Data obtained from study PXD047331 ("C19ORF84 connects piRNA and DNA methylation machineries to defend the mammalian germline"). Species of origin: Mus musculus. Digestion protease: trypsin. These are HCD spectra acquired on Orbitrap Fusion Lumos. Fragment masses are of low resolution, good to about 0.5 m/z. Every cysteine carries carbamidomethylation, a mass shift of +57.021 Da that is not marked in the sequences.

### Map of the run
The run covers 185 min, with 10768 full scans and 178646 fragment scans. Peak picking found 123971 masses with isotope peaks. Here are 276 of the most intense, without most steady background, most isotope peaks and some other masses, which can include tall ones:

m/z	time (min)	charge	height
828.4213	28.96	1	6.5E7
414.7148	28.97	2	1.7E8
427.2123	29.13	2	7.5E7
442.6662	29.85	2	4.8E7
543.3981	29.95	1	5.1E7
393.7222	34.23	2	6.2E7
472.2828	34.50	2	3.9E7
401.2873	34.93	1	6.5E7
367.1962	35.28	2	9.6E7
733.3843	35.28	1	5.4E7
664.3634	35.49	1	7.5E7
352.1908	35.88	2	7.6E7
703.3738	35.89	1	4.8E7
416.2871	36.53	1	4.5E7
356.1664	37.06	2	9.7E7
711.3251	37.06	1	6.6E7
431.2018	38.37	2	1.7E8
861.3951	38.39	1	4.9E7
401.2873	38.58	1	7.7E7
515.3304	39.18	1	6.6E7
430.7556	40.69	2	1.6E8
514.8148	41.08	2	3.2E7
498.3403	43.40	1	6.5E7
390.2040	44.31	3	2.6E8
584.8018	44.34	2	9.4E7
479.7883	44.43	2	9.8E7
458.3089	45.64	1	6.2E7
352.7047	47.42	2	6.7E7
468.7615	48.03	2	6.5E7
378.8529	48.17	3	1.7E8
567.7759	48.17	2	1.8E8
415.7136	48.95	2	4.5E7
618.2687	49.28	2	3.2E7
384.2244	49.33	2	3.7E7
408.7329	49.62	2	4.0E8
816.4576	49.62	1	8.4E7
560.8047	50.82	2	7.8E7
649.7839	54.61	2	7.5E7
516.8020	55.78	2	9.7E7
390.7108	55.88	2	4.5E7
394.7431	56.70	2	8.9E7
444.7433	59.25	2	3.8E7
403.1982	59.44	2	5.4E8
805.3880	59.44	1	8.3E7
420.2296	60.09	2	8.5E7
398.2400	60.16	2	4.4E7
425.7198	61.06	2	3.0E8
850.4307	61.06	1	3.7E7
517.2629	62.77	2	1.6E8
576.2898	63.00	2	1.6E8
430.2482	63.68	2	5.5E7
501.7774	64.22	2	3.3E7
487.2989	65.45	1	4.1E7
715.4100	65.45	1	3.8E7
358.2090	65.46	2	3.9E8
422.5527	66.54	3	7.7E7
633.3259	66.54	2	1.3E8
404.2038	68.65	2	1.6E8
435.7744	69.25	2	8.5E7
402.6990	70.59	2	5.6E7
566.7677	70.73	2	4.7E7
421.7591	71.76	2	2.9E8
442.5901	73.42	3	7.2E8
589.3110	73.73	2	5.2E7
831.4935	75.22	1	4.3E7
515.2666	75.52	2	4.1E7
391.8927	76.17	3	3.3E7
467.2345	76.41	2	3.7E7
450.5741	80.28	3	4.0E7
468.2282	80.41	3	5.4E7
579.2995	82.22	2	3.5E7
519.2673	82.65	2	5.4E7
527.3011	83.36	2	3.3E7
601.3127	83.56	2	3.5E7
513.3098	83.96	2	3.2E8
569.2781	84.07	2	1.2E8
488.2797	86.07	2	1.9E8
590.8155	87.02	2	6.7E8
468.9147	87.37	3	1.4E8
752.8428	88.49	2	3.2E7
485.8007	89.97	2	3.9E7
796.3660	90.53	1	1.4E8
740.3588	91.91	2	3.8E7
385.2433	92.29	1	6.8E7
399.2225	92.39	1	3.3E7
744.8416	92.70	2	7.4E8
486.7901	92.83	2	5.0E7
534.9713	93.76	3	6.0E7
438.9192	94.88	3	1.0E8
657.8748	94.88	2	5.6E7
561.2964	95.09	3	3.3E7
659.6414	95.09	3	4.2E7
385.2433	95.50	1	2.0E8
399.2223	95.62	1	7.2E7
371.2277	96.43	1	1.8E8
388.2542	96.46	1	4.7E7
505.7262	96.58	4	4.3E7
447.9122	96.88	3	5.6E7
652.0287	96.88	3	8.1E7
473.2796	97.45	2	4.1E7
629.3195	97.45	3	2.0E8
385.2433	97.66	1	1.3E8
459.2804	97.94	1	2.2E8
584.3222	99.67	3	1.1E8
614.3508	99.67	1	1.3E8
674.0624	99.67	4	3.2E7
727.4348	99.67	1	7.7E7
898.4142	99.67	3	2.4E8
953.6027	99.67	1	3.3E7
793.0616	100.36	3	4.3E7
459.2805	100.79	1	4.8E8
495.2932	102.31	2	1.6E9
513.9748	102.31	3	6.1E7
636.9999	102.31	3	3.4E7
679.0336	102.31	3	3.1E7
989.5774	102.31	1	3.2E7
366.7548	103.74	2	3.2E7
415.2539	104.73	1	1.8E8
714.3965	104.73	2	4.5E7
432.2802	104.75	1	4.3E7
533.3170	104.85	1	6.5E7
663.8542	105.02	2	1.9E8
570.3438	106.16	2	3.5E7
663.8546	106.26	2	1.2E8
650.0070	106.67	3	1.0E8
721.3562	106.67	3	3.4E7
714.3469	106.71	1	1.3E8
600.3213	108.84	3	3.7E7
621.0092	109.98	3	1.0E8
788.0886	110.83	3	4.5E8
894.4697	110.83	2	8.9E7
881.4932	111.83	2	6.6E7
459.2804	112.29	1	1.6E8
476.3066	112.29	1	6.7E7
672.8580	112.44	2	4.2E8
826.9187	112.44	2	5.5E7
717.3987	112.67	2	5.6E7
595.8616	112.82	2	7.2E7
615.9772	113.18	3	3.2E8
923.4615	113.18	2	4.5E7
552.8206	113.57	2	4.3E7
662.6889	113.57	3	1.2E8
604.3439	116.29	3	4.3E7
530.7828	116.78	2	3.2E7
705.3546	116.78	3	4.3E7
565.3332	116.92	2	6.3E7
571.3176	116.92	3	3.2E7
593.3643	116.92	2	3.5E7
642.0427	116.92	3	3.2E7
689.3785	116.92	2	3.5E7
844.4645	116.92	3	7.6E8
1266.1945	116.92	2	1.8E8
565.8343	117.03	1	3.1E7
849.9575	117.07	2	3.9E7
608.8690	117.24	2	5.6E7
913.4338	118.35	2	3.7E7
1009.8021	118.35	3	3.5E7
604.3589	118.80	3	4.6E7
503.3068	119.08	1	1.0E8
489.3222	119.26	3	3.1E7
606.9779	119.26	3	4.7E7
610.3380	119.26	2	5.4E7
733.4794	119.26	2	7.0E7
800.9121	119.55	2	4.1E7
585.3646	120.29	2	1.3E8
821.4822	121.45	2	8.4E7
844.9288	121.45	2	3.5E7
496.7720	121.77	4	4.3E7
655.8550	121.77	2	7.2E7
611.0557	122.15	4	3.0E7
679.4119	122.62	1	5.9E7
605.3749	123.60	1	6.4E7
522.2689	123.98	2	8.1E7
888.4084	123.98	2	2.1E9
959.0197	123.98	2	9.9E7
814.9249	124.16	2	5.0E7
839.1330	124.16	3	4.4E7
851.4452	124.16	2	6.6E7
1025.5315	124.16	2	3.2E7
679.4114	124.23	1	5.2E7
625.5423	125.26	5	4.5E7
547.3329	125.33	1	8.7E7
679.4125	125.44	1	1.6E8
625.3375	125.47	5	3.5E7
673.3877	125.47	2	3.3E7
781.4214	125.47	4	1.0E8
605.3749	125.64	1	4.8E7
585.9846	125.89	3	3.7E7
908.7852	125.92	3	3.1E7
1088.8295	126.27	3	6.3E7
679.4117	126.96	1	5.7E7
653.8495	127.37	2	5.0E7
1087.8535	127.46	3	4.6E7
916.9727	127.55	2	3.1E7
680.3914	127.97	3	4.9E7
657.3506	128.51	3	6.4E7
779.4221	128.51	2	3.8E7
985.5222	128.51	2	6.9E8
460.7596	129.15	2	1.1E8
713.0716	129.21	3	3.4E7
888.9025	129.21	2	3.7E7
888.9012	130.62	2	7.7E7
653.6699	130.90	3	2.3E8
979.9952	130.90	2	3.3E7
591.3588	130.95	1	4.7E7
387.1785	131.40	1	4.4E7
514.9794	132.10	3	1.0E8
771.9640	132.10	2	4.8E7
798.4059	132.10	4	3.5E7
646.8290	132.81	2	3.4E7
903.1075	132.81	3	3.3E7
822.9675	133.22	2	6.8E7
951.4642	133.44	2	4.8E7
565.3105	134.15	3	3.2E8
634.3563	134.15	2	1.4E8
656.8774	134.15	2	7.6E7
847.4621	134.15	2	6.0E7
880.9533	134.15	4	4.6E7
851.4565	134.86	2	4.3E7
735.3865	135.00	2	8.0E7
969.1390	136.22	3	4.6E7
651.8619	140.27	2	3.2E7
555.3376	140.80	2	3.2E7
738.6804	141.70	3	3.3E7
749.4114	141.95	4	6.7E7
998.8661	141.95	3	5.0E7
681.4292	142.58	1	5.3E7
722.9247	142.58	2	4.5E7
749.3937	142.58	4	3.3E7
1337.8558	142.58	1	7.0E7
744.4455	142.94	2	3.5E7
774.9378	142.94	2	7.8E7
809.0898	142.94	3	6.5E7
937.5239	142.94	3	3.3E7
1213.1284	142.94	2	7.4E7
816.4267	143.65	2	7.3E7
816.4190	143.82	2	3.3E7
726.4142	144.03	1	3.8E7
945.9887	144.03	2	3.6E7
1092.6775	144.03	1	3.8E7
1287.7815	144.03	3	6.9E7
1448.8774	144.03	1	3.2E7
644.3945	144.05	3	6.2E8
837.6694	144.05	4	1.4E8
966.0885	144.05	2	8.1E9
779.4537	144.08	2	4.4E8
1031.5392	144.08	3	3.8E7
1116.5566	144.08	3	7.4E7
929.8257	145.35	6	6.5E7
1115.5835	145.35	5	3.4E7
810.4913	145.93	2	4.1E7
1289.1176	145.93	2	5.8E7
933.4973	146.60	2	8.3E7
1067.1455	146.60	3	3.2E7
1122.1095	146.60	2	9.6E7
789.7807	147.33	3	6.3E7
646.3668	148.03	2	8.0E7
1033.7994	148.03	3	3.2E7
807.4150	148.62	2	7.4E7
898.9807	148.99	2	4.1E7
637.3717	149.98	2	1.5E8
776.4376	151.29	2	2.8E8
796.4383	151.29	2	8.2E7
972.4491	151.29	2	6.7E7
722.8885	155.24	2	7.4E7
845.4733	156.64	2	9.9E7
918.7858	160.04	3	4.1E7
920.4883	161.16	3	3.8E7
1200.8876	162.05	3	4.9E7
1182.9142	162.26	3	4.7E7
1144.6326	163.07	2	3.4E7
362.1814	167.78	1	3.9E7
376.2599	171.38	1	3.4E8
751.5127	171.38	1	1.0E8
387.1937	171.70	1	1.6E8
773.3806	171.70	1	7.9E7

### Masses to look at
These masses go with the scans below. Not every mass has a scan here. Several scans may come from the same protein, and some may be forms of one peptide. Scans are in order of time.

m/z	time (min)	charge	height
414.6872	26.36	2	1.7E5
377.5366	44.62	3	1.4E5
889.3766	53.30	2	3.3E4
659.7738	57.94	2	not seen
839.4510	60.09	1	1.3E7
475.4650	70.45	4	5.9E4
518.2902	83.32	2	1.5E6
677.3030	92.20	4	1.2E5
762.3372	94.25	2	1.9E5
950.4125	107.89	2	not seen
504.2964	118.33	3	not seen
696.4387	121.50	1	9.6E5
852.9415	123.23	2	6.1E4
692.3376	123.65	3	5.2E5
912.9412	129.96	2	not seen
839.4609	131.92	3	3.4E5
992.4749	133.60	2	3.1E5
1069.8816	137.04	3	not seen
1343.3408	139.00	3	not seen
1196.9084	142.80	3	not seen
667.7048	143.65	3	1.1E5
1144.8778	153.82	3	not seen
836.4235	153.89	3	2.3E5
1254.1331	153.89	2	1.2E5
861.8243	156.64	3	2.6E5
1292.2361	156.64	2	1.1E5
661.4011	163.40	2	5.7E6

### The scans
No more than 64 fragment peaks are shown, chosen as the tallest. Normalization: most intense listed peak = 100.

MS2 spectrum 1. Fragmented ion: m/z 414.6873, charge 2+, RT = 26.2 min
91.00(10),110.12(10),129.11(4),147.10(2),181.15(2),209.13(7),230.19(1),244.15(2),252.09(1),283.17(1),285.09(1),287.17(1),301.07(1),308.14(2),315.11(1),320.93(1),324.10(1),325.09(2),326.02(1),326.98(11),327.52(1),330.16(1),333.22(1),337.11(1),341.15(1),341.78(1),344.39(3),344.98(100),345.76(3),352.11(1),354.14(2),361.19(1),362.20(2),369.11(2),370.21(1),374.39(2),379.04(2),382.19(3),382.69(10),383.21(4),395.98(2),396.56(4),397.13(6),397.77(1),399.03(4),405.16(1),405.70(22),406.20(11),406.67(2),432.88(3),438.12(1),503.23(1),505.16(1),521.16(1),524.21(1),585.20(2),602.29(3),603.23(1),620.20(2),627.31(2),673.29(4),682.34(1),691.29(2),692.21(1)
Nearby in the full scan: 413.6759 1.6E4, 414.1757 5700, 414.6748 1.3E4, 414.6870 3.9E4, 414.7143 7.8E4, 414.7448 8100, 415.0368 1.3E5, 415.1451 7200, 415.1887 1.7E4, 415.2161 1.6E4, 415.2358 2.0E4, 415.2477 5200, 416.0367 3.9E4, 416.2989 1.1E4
Ion assignments: y1-H2O (129.11), b2 (209.13), precursor-H2O^2+ (405.70), y5-H2O (602.29), y5-H2O isotope (603.23), y5 (620.20), y6-H2O (673.29), y6 (691.29)
Match: HADNM(ox)PK
Confidence: 0.99

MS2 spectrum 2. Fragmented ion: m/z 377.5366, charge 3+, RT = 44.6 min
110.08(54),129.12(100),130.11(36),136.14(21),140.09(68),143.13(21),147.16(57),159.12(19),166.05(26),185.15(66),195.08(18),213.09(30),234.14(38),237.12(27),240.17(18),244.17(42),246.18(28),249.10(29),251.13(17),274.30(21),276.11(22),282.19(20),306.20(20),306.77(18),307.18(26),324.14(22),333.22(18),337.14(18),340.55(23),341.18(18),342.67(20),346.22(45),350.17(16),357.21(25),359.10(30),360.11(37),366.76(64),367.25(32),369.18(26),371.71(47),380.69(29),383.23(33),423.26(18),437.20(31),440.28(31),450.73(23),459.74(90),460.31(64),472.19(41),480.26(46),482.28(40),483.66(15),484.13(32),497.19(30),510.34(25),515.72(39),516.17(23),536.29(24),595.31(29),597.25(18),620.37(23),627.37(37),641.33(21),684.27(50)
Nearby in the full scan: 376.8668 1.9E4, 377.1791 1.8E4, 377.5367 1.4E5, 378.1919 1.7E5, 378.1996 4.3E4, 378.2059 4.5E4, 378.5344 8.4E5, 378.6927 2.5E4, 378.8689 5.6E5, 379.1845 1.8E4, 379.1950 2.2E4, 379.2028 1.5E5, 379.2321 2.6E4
Ion assignments: y1-H2O (129.12), y1 (147.16), b2 (159.12), y2 (244.17), b3 (246.18), b4 (333.22), y4 (497.19)
Match: ASSSGPFPRPK
Confidence: 0.80

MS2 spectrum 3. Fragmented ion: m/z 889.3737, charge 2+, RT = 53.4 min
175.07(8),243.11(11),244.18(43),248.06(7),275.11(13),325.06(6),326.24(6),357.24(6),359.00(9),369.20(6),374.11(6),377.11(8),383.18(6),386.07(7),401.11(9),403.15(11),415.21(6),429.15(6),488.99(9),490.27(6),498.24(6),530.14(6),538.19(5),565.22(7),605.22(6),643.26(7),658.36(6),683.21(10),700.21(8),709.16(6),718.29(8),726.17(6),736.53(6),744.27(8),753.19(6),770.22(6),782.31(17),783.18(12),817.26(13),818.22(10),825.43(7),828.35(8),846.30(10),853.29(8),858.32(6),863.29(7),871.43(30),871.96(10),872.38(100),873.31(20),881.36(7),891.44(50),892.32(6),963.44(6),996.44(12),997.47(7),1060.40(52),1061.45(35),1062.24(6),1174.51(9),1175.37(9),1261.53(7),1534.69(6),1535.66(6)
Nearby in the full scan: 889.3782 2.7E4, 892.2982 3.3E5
Ion assignments: b2 (243.11), y2 (244.18), b3 (357.24), y3 (359.00), y6 (658.36), b6-H2O (700.21), b6 (718.29), a8 (858.32), y9 (963.44), y10 (1060.40), y10 isotope (1061.45), y11 (1174.51), y12 (1261.53), b14 (1534.69), y14 (1535.66)
Match: LENCSNPASM(ox)GNQDPK
Confidence: 0.90

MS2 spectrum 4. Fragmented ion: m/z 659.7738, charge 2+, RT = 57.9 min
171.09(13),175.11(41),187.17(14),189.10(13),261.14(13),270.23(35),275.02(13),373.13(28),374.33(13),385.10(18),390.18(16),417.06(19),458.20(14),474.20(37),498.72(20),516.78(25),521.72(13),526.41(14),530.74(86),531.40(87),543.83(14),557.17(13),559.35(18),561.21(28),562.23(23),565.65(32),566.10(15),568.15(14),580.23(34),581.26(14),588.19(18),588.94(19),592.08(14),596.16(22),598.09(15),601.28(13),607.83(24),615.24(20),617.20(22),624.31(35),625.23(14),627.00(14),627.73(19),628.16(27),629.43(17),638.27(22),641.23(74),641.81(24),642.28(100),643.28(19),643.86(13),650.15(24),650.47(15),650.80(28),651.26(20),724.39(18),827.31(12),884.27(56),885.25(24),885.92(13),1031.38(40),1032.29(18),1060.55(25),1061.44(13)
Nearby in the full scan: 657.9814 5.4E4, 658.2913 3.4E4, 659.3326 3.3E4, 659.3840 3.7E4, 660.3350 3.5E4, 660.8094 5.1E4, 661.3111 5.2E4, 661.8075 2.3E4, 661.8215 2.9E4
Ion assignments: b2-H2O (171.09), y1 (175.11), b2 (189.10), b4-H2O (417.06), y4 (474.20), y5 (561.21), y9^2+ (565.65), precursor-H2O^2+ (650.80), y6 (724.39), b7-H2O (827.31), y7 (884.27), y7 isotope (885.25), y8 (1031.38), y8 isotope (1032.29)
Match: STVM(ox)CYSPSDR
Confidence: 0.99

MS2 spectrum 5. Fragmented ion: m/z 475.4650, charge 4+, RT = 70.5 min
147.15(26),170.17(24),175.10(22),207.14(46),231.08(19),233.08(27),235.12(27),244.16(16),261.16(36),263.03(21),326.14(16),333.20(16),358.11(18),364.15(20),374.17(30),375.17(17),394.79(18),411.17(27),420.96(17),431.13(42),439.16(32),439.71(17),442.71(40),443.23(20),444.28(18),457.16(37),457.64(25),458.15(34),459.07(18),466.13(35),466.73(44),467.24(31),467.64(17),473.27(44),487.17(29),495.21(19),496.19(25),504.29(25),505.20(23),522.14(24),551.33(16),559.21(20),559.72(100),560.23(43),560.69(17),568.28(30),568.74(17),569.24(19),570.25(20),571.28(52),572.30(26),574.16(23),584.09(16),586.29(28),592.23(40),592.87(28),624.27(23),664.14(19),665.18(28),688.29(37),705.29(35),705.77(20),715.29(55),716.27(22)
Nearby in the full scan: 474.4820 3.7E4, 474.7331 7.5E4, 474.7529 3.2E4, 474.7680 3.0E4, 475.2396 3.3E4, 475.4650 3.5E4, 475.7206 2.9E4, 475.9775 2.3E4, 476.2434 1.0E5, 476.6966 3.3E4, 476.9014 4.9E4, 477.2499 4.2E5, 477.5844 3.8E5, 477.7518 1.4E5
Ion assignments: y1 (147.15), a2 (233.08), y2 or b2 (261.16), y7^2+ (439.71), b4-H2O (487.17), y8^2+ or y12^3+ (504.29), y9^2+ (568.28), y5 (664.14), b5 (665.18)
Match: M(ox)LEDCVQETIHEHNK
Confidence: 0.99

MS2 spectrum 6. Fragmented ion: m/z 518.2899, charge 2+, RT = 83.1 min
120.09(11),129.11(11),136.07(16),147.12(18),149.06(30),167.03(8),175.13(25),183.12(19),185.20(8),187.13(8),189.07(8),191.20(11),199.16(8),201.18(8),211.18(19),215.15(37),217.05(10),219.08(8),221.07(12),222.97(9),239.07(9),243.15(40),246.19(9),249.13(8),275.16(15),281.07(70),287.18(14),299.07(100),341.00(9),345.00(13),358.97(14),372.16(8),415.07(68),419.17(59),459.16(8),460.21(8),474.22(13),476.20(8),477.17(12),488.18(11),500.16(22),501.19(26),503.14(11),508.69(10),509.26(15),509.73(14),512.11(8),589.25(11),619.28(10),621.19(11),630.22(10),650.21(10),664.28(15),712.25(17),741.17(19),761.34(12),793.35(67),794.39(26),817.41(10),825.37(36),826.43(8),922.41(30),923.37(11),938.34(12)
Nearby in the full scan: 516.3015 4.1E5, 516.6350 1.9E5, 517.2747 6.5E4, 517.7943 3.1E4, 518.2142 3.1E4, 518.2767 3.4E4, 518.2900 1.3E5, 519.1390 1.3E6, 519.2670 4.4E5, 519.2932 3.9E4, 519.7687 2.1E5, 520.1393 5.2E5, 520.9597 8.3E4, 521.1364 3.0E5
Ion assignments: y1-H2O (129.11), imm(Y) (136.07), y1 (147.12), a2 (215.15), b2 (243.15), y2 (275.16), b3 (372.16), y4 (501.19), precursor-H2O^2+ (509.26), b5-H2O (630.22), y5 (664.28), b6 (761.34), y6 (793.35), y6 isotope (794.39), y7 (922.41), y7 isotope (923.37)
Match: LEEYLIQK
Confidence: 0.99

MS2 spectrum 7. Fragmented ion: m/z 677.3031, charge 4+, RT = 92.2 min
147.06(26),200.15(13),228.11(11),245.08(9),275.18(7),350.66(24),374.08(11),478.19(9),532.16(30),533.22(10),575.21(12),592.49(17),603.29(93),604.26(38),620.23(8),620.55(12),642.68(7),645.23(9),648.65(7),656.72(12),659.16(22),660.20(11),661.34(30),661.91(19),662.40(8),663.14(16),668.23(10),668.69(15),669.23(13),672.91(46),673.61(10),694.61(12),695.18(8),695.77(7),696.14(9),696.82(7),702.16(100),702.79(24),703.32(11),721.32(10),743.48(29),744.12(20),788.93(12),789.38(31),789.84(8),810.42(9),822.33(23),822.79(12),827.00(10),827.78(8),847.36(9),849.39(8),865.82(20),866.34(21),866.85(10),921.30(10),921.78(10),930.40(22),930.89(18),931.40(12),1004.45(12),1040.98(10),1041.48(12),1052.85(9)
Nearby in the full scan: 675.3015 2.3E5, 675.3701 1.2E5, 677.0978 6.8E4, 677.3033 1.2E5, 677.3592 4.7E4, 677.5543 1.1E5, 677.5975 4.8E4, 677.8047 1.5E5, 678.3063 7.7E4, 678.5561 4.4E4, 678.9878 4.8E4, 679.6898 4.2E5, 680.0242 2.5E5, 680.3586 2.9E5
Ion assignments: y1 (147.06), y2 (275.18), b6^2+ (350.66), b4 (532.16), b4 isotope (533.22), y9^2+ (592.49), b5 (603.29), b5 isotope (604.26), y10^2+ (656.72), precursor-H2O^4+ (672.91), y17^3+ (702.16), y11^2+ (721.32), y6 (810.42), y13^2+ (822.33), b7 (847.36), y14^2+ (866.34), y15^2+ (930.40), y17^2+ (1052.85)
Match: RPDYAPM(ox)ESSDEEDEEFQFIKK
Confidence: 0.99

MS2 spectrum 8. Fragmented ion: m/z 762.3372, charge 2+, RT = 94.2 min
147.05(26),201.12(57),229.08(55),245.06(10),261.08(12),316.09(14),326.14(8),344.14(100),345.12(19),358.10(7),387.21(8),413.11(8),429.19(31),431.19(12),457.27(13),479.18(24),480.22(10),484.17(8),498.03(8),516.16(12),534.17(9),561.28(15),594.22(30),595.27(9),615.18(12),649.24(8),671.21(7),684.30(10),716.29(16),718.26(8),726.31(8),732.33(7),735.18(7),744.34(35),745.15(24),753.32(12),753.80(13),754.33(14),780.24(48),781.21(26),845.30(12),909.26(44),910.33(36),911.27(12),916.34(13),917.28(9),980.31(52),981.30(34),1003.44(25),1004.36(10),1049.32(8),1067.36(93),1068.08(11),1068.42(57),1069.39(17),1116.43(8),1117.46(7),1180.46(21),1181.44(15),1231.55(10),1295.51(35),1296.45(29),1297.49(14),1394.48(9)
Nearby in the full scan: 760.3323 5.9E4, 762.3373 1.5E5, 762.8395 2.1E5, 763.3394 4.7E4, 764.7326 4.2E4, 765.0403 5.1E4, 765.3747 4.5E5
Ion assignments: y1 (147.05), a2 (201.12), b2 (229.08), y3 (261.08), a3 (316.09), b3-H2O (326.14), b3 (344.14), a4 (429.19), b4 (457.27), y5 (479.18), y5 isotope (480.22), a5 (516.16), y10^2+ (534.17), y6 (594.22), y6 isotope (595.27), b6 (615.18), a7 (716.29), b7-H2O (726.31), b7 (744.34), precursor-H2O^2+ (753.32), y7 (780.24), y7 isotope (781.21), y8 (909.26), y9 (980.31), y9 isotope (981.30), y10-H2O (1049.32), y10 (1067.36), b10 (1116.43), y11 (1180.46), y11 isotope (1181.44), y12 (1295.51), y12 isotope (1296.45)
Match: VEDLSAEWDAM(ox)GGK
Confidence: 0.99

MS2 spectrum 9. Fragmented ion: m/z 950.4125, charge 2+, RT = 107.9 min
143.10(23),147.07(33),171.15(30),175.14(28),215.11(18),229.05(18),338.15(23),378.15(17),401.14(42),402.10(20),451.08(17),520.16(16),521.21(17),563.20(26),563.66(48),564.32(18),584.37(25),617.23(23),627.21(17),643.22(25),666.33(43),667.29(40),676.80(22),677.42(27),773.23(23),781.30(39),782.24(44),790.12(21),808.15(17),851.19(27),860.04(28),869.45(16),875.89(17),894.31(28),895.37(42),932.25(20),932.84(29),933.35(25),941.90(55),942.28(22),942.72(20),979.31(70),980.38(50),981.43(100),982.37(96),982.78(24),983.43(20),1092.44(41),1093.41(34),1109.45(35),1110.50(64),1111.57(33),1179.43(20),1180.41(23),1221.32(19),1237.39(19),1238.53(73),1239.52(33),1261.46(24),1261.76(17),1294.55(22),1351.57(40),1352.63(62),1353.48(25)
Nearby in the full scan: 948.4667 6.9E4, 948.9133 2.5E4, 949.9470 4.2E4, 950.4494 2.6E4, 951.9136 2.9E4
Ion assignments: y1 (147.07), b2 (229.05), y5 (563.20), b7-H2O (790.12), b7 (808.15), y9 (979.31), y9 isotope (980.38), y10 (1092.44), y10 isotope (1093.41), y11 (1179.43), y12 (1294.55)
Match: LDETM(ox)DSIGEDDPFTAK
Confidence: 0.90

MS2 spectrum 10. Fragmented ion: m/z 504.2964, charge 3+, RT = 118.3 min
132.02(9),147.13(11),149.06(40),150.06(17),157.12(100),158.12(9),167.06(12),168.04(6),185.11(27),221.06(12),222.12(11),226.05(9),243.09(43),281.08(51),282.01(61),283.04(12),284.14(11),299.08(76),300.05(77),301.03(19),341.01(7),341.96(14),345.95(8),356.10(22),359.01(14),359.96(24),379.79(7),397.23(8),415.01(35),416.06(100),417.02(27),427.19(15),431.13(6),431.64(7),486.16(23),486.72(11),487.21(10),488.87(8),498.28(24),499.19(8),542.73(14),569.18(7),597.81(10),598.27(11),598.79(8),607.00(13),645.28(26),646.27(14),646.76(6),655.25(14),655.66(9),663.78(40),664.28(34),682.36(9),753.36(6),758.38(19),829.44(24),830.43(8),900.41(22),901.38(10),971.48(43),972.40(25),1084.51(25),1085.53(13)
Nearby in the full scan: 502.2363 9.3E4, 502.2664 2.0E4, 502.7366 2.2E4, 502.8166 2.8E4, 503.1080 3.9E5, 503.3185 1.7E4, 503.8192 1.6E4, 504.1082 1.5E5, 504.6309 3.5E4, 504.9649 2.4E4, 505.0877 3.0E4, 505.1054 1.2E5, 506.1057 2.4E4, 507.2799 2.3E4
Ion assignments: y1 (147.13), a2 (157.12), b2-H2O (167.06), b2 (185.11), b3-H2O (281.08), y2 (284.14), b3 (299.08), b7^2+ (341.96), y6^2+ (379.79), y3 (397.23), y7^2+ (415.01), b4 (427.19), y9^2+ (486.16), y10^2+ (542.73), y11-H2O^2+ (597.81), y11^2+ (607.00), y5 (645.28), y5 isotope (646.27), y12^2+ (663.78), b7 (682.36), b8 (753.36), y6 (758.38), y7 (829.44), y7 isotope (830.43), y8 (900.41), y8 isotope (901.38), y9 (971.48), y9 isotope (972.40), y10 (1084.51), y10 isotope (1085.53)
Match: AINQIAAALFTIHK
Confidence: 0.99

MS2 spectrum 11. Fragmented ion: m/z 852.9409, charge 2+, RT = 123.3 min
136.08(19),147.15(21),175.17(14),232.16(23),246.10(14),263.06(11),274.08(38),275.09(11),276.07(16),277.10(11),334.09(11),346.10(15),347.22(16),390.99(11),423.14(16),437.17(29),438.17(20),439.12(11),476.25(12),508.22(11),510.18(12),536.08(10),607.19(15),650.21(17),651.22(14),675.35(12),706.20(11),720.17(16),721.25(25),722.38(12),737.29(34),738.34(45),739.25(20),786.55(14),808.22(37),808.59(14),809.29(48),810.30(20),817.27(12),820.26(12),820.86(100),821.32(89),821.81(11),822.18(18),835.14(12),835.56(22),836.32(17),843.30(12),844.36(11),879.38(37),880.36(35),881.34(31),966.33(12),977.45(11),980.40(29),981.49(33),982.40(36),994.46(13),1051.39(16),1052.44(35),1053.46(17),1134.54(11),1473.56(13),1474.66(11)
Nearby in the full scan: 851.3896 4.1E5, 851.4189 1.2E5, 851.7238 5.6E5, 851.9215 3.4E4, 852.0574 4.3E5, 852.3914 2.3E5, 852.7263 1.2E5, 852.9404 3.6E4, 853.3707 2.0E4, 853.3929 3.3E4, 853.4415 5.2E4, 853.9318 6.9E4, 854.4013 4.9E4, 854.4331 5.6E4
Ion assignments: no assignments
Match: no reliable match

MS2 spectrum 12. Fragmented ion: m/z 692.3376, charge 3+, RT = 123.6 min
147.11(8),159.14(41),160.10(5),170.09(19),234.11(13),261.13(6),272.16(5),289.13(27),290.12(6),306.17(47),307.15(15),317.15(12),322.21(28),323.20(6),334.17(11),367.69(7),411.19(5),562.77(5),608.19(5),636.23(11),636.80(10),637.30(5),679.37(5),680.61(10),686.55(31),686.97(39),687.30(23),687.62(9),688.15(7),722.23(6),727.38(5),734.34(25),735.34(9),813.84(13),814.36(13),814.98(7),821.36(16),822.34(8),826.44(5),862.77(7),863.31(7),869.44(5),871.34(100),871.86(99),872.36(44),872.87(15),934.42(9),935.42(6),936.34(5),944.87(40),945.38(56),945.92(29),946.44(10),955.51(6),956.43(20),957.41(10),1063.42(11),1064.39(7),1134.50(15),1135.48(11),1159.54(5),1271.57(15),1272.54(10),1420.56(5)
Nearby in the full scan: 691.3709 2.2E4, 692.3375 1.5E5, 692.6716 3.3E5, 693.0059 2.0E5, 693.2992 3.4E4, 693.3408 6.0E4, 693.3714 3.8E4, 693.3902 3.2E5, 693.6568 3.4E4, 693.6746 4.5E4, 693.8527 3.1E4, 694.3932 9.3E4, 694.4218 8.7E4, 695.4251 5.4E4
Ion assignments: imm(W) (159.14), a2 (306.17), y2 (322.21), b2 (334.17), y6^2+ (367.69), y7^2+ (411.19), y11^2+ (636.23), precursor-H2O^3+ (686.55), y6 (734.34), y6 isotope (735.34), y15^2+ (814.36), y7 (821.36), y7 isotope (822.34), y16^2+ (871.34), y8 (934.42), y8 isotope (935.42), y17^2+ (945.38), y9 (1063.42), y9 isotope (1064.39), y10 (1134.50), y10 isotope (1135.48), y11 (1271.57), y11 isotope (1272.54), b13-H2O (1420.56)
Match: WFN(deam)GQAVHAELSPVTDFR
Confidence: 0.55

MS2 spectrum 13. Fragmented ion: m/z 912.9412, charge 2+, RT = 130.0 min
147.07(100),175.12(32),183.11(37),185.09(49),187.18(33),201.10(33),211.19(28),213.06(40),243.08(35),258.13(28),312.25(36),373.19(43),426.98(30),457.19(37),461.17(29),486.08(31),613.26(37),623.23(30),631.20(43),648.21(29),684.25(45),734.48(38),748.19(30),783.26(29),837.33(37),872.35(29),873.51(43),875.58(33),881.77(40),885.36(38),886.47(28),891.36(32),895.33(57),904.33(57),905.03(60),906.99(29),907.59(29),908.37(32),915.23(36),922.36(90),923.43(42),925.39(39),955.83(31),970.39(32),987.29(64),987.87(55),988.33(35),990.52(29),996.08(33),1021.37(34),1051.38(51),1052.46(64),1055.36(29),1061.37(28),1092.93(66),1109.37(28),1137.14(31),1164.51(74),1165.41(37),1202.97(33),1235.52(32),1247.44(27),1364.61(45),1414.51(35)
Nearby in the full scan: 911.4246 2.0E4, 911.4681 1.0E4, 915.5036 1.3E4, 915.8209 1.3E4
Ion assignments: y1 (175.12), b2 (243.08), b4 (461.17), y5 (623.23), y8 (922.36), y8 isotope (923.43), y9 (1051.38), b10-H2O (1055.36), y10 (1164.51), y10 isotope (1165.41), y11 (1235.52), y12 (1364.61)
Match: ELAM(ox)EALEGLEFETAR
Confidence: 0.99

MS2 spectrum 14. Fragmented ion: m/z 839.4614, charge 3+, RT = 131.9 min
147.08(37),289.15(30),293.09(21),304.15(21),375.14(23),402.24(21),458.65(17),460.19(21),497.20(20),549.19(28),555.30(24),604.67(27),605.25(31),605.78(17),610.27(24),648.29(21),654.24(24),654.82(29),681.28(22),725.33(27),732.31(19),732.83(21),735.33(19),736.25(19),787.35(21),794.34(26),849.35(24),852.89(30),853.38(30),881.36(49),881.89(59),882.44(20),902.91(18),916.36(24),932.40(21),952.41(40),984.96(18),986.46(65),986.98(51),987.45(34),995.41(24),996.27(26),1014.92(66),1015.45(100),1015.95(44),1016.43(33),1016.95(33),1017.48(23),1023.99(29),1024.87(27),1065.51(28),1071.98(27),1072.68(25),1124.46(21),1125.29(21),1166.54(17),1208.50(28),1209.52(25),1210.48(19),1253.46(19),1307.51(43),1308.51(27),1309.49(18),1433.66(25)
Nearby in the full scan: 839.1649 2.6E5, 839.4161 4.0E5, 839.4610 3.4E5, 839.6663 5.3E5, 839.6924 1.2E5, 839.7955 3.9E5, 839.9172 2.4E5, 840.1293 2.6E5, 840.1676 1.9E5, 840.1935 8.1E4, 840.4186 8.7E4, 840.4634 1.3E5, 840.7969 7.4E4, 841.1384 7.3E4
Ion assignments: b3 (304.15), b4 (375.14), a5 (460.19), y4 (555.30), b14-H2O^2+ (610.27), y5 (654.24), y6 (725.33), b9-H2O (794.34), y17^2+ (852.89), y18^2+ (881.89), b21^2+ (932.40), y9 (952.41), y20^2+ (986.46), y21^2+ (1015.45), y10 (1065.51), y22^2+ (1071.98), y11 (1166.54), y14 (1433.66)
Match: VFGALGPIGPSSPGLTLGGLAVNEHR
Confidence: 0.99

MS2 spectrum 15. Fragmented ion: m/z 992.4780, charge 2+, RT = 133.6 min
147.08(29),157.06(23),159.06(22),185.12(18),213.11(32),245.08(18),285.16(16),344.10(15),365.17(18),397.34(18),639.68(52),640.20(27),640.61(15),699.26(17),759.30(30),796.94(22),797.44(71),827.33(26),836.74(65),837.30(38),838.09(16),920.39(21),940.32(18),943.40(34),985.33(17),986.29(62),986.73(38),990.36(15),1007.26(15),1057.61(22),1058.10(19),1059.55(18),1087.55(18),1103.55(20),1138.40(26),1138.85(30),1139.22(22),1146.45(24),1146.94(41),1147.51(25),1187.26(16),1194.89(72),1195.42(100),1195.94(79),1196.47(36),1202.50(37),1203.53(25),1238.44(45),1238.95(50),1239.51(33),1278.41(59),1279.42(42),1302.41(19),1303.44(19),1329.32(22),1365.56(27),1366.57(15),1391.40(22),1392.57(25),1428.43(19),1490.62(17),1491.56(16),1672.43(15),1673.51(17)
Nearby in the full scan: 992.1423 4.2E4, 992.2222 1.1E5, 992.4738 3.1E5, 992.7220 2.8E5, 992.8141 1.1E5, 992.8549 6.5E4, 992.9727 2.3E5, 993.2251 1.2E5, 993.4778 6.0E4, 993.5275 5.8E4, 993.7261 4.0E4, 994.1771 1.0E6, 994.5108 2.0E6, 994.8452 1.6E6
Ion assignments: y1-H2O (157.06), a2 (185.12), b2 (213.11), y15^2+ (836.74), b9 or y17^2+ (943.40), y12 (1329.32), y13 (1428.43)
Match: VIVPFVACGDLSAYDSDR
Confidence: 0.90

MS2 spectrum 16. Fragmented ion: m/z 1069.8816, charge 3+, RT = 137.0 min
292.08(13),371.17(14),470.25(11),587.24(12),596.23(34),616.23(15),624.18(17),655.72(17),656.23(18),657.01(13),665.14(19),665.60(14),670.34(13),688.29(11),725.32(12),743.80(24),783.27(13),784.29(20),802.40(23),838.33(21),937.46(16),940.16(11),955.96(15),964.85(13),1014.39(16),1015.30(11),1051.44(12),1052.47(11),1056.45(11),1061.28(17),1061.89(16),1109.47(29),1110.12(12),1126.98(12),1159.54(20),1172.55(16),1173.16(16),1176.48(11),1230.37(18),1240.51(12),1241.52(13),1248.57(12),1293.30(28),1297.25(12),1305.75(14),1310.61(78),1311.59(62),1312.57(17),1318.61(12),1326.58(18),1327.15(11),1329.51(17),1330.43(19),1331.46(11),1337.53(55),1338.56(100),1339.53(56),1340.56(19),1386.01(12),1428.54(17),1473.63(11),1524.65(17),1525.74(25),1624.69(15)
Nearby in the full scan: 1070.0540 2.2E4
Ion assignments: y5 (596.23), b6 (624.18), y11^2+ (655.72), y6 (725.32), y7 (838.33), y8 (937.46), y17^2+ (940.16), y21^2+ or b23-H2O^2+ (1126.98), b24-H2O^2+ (1176.48), b13 (1230.37), y11 (1310.61), y11 isotope (1311.59), b14 (1329.51), b15 (1428.54), y13 (1524.65)
Match: VGPQLEGGM(ox)ACGGVVGVVDVPYLVLEPTHNK
Confidence: 0.90

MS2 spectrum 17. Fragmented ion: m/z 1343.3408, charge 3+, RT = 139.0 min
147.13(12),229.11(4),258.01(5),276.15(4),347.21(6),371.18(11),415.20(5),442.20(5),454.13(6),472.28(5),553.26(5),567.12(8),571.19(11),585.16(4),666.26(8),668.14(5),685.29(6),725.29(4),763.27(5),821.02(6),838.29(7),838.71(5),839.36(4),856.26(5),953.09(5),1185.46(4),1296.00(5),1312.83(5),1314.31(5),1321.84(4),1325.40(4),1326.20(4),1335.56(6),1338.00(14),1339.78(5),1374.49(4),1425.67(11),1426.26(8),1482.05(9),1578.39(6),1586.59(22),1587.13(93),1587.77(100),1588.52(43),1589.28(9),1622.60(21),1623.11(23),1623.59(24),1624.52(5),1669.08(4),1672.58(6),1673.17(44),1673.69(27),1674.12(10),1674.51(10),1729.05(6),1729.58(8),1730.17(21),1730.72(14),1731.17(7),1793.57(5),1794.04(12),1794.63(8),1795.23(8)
Ion assignments: y2-H2O (258.01), y2 (276.15), b4 (442.20), b5-H2O (553.26), b5 (571.19), b6-H2O (666.26), y25^2+ (1374.49), y27^2+ (1482.05), y29^2+ (1587.13), y30^2+ (1622.60), y31^2+ (1673.17), b32-H2O^2+ or b32-NH3^2+ (1673.69), y32^2+ (1729.58), y33^2+ (1794.04)
Match: VTIQELTAPLLTTAQAKPGETQEEEANSGEEPFIETR
Confidence: 0.90

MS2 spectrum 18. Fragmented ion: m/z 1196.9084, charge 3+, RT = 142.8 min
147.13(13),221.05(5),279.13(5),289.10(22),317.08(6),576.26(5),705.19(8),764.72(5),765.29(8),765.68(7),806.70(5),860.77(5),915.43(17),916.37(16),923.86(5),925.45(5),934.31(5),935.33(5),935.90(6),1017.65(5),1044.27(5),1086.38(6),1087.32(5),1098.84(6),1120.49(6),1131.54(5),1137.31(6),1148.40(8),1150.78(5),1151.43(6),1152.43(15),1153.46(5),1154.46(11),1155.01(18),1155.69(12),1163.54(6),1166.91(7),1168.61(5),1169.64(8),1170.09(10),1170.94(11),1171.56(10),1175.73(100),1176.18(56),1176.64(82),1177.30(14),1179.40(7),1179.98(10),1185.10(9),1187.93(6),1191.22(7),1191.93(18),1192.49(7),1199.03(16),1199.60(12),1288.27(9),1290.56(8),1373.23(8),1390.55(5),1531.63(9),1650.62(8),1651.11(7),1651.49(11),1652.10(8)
Ion assignments: y2 (289.10), y6 (705.19), b12^2+ (765.29), y15^2+ (860.77), y8 (915.43), y20^2+ (1151.43), b9-H2O or y10-NH3 (1154.46), y10 (1171.56), b28^2+ (1650.62)
Match: RGEDLFM(ox)CM(ox)DIQLVEALCGFQKPISTLDNR
Confidence: 0.90

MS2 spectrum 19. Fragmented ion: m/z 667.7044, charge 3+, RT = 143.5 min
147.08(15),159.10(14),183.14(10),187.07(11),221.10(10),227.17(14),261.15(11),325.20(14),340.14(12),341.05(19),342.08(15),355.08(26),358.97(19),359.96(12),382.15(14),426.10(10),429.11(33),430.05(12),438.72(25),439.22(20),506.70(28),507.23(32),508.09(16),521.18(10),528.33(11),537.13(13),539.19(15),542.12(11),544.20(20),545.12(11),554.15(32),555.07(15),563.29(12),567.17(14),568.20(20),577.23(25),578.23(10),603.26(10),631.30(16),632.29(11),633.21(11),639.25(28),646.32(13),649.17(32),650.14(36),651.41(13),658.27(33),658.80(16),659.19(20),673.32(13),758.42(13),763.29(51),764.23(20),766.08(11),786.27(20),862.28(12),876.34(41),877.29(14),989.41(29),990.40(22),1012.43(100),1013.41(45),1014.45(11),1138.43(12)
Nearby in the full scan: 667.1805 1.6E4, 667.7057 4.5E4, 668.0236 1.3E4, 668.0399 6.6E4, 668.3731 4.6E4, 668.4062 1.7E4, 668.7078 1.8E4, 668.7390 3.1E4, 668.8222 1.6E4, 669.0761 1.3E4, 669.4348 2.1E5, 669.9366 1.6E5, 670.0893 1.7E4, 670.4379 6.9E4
Ion assignments: imm(W) (159.10), b7^2+ (382.15), b8^2+ (438.72), y9^2+ (507.23), y5 (544.20), y10^2+ (563.29), b6 (577.23), b6 isotope (578.23), y6 (673.32), b7 (763.29), b7 isotope (764.23), y7 (786.27), b8 (876.34), b8 isotope (877.29), b9 (989.41), b9 isotope (990.40), y9 (1012.43), y9 isotope (1013.41)
Match: HSLAPAWLLPELEALQGR
Confidence: 0.99

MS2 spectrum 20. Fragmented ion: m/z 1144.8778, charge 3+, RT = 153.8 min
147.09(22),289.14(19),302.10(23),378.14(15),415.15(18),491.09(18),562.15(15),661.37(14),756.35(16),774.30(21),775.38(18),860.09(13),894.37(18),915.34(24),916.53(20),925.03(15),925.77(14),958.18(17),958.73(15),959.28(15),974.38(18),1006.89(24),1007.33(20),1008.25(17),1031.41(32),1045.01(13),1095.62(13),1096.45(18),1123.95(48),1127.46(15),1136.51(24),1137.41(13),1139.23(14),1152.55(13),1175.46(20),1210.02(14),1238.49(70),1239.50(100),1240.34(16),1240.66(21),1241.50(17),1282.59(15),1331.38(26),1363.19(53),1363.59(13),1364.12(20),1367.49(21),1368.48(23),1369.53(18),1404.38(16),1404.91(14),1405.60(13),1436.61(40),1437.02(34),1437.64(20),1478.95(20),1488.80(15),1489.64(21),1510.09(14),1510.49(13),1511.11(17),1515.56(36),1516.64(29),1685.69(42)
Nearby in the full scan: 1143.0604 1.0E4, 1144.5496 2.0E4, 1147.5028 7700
Ion assignments: y2 (289.14), b3 (302.10), b4 (415.15), b5 (562.15), y8 (915.34), y16^2+ (925.03), y24^3+ (958.18), y17^2+ (974.38), y25^3+ (1006.89), y18^2+ (1031.41), precursor-H2O^3+ (1139.23), y22^2+ (1282.59), y24^2+ (1436.61), y25^2+ (1510.09), b26^2+ (1515.56)
Match: GEDLFM(ox)CM(ox)DIQLVEALCGFQKPISTLDNR
Confidence: 0.90

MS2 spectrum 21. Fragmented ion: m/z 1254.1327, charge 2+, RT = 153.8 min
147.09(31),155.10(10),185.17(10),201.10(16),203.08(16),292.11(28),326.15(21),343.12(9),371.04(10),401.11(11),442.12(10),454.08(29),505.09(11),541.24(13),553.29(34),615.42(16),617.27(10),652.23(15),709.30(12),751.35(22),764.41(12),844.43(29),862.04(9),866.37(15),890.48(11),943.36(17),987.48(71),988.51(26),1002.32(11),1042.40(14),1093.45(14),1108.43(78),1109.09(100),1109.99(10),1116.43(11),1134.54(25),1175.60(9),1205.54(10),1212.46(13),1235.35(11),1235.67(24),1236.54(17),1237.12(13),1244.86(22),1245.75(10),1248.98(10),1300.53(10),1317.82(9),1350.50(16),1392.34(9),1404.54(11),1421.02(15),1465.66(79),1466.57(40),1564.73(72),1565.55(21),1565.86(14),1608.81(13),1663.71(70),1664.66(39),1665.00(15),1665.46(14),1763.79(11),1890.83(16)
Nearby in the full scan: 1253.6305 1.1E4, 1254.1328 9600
Ion assignments: b2 (292.11), y3 (401.11), y5 (615.42), b5 (617.27), b7 (844.43), y7 (890.48), b8 (943.36), y8 (987.48), y8 isotope (988.51), b9 (1042.40), y19^2+ (1108.43), y9 (1134.54), y10 (1235.67), y10 isotope (1236.54), y11 (1350.50), y12 (1465.66), y12 isotope (1466.57), y13 (1564.73), y13 isotope (1565.55), y14 (1663.71), y14 isotope (1664.66), y16 (1890.83)
Match: YQPLDQVVVDDTFPDCTLLLR
Confidence: 0.99

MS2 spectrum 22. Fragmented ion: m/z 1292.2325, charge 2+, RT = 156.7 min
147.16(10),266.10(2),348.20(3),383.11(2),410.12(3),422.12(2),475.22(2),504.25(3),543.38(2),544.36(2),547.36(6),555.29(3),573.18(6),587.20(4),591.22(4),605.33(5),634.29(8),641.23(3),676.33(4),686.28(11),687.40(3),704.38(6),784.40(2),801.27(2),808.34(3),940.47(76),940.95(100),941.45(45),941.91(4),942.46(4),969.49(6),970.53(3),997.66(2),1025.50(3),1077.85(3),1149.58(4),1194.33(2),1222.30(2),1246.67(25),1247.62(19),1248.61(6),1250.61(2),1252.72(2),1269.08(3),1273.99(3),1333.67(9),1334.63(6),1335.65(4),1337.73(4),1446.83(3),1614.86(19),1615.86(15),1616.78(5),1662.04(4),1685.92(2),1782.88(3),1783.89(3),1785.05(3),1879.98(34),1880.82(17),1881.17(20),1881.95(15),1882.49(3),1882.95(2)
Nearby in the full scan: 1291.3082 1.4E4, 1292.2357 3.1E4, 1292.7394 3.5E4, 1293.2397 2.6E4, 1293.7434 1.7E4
Ion assignments: b3 (348.20), y5 (543.38), b6-H2O (573.18), b6 (591.22), y6-NH3 (641.23), a7 (676.33), b7-H2O (686.28), b7-H2O isotope (687.40), b7 (704.38), b8-NH3 (784.40), b8 (801.27), y19^2+ (940.95), b10 (969.49), b10 isotope (970.53), y21^2+ (1025.50), y11 (1149.58), y12 (1246.67), y12 isotope (1247.62), b13 (1250.61), y13 (1333.67), y13 isotope (1334.63), b14 (1337.73), y14 (1446.83), y16 (1614.86), y16 isotope (1615.86), y17 (1685.92), y18 (1782.88), y18 isotope (1783.89), y19 (1879.98), y19 isotope (1880.82)
Match: TVFVSGLPPAPALSPPPPSLDLAALR
Confidence: 0.90

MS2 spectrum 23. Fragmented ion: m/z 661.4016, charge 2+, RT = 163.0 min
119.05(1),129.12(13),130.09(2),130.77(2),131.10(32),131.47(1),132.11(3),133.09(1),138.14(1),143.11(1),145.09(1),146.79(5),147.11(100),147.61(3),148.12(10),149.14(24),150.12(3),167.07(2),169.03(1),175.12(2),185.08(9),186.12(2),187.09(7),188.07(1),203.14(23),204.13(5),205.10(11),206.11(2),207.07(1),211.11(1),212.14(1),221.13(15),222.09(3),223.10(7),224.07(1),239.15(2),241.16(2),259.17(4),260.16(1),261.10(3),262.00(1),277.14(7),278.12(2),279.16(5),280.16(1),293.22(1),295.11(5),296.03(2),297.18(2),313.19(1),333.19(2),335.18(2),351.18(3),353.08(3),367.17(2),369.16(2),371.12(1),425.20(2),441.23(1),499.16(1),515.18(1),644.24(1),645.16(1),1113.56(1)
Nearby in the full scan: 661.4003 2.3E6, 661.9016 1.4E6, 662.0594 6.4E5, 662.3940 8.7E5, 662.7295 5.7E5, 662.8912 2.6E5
Ion assignments: no assignments
Match: no confident match

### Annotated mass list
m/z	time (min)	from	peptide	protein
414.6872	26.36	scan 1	HADNM(ox)PK	Nckap1
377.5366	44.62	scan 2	ASSSGPFPRPK (uncertain)	-
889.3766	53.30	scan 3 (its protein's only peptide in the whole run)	LENCSNPASM(ox)GNQDPK	Zfp37 (rests on one peptide)
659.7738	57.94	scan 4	STVM(ox)CYSPSDR	Ankle2
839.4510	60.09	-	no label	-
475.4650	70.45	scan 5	M(ox)LEDCVQETIHEHNK	IntS13
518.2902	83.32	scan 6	LEEYLIQK	Ankle2
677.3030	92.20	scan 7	RPDYAPM(ox)ESSDEEDEEFQFIKK	Mfap1a
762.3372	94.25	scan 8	VEDLSAEWDAM(ox)GGK	Fsd1
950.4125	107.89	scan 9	LDETM(ox)DSIGEDDPFTAK	Ift122
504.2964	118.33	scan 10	AINQIAAALFTIHK	Nckap1
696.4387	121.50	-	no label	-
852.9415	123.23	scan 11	no label	-
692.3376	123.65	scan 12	WFN(deam)GQAVHAELSPVTDFR (uncertain)	U2af1l4, if the peptide is right
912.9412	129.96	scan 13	ELAM(ox)EALEGLEFETAR	Ift122
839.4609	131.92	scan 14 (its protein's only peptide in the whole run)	VFGALGPIGPSSPGLTLGGLAVNEHR	Ptov1 (rests on one peptide)
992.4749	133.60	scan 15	VIVPFVACGDLSAYDSDR	Ftsj1
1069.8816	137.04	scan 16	VGPQLEGGM(ox)ACGGVVGVVDVPYLVLEPTHNK	Morc2a
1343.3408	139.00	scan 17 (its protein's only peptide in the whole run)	VTIQELTAPLLTTAQAKPGETQEEEANSGEEPFIETR	Becn1 (rests on one peptide)
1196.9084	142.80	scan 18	RGEDLFM(ox)CM(ox)DIQLVEALCGFQKPISTLDNR	Dnaja1
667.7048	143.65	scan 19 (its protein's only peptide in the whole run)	HSLAPAWLLPELEALQGR	Firrm (rests on one peptide)
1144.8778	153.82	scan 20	GEDLFM(ox)CM(ox)DIQLVEALCGFQKPISTLDNR	Dnaja1
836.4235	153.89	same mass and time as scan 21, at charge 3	YQPLDQVVVDDTFPDCTLLLR	Rnaseh2b
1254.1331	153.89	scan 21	YQPLDQVVVDDTFPDCTLLLR	Rnaseh2b
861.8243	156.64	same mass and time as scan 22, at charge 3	TVFVSGLPPAPALSPPPPSLDLAALR	Mrps30
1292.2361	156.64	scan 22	TVFVSGLPPAPALSPPPPSLDLAALR	Mrps30
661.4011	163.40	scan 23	no label	-

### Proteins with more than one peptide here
- Scans 1 and 10: 2 peptides of Nck-associated protein 1 (Nckap1, P28660). These scans cover residues 388-394 and 1035-1048 of its 1128 residues.
- Scans 4 and 6: 2 peptides of Ankyrin repeat and LEM domain-containing protein 2 (Ankle2, Q6P1H6). These scans cover residues 606-613 and 880-890 of its 964 residues.
- Scans 9 and 13: 2 peptides of Intraflagellar transport protein 122 homolog (Ift122, Q6NWV3). These scans cover residues 589-604 and 1078-1094 of its 1182 residues.
- Scans 18 and 20: 2 peptides of DnaJ homolog subfamily A member 1 (Dnaja1, P63037). These scans cover residues 254-283 of its 397 residues.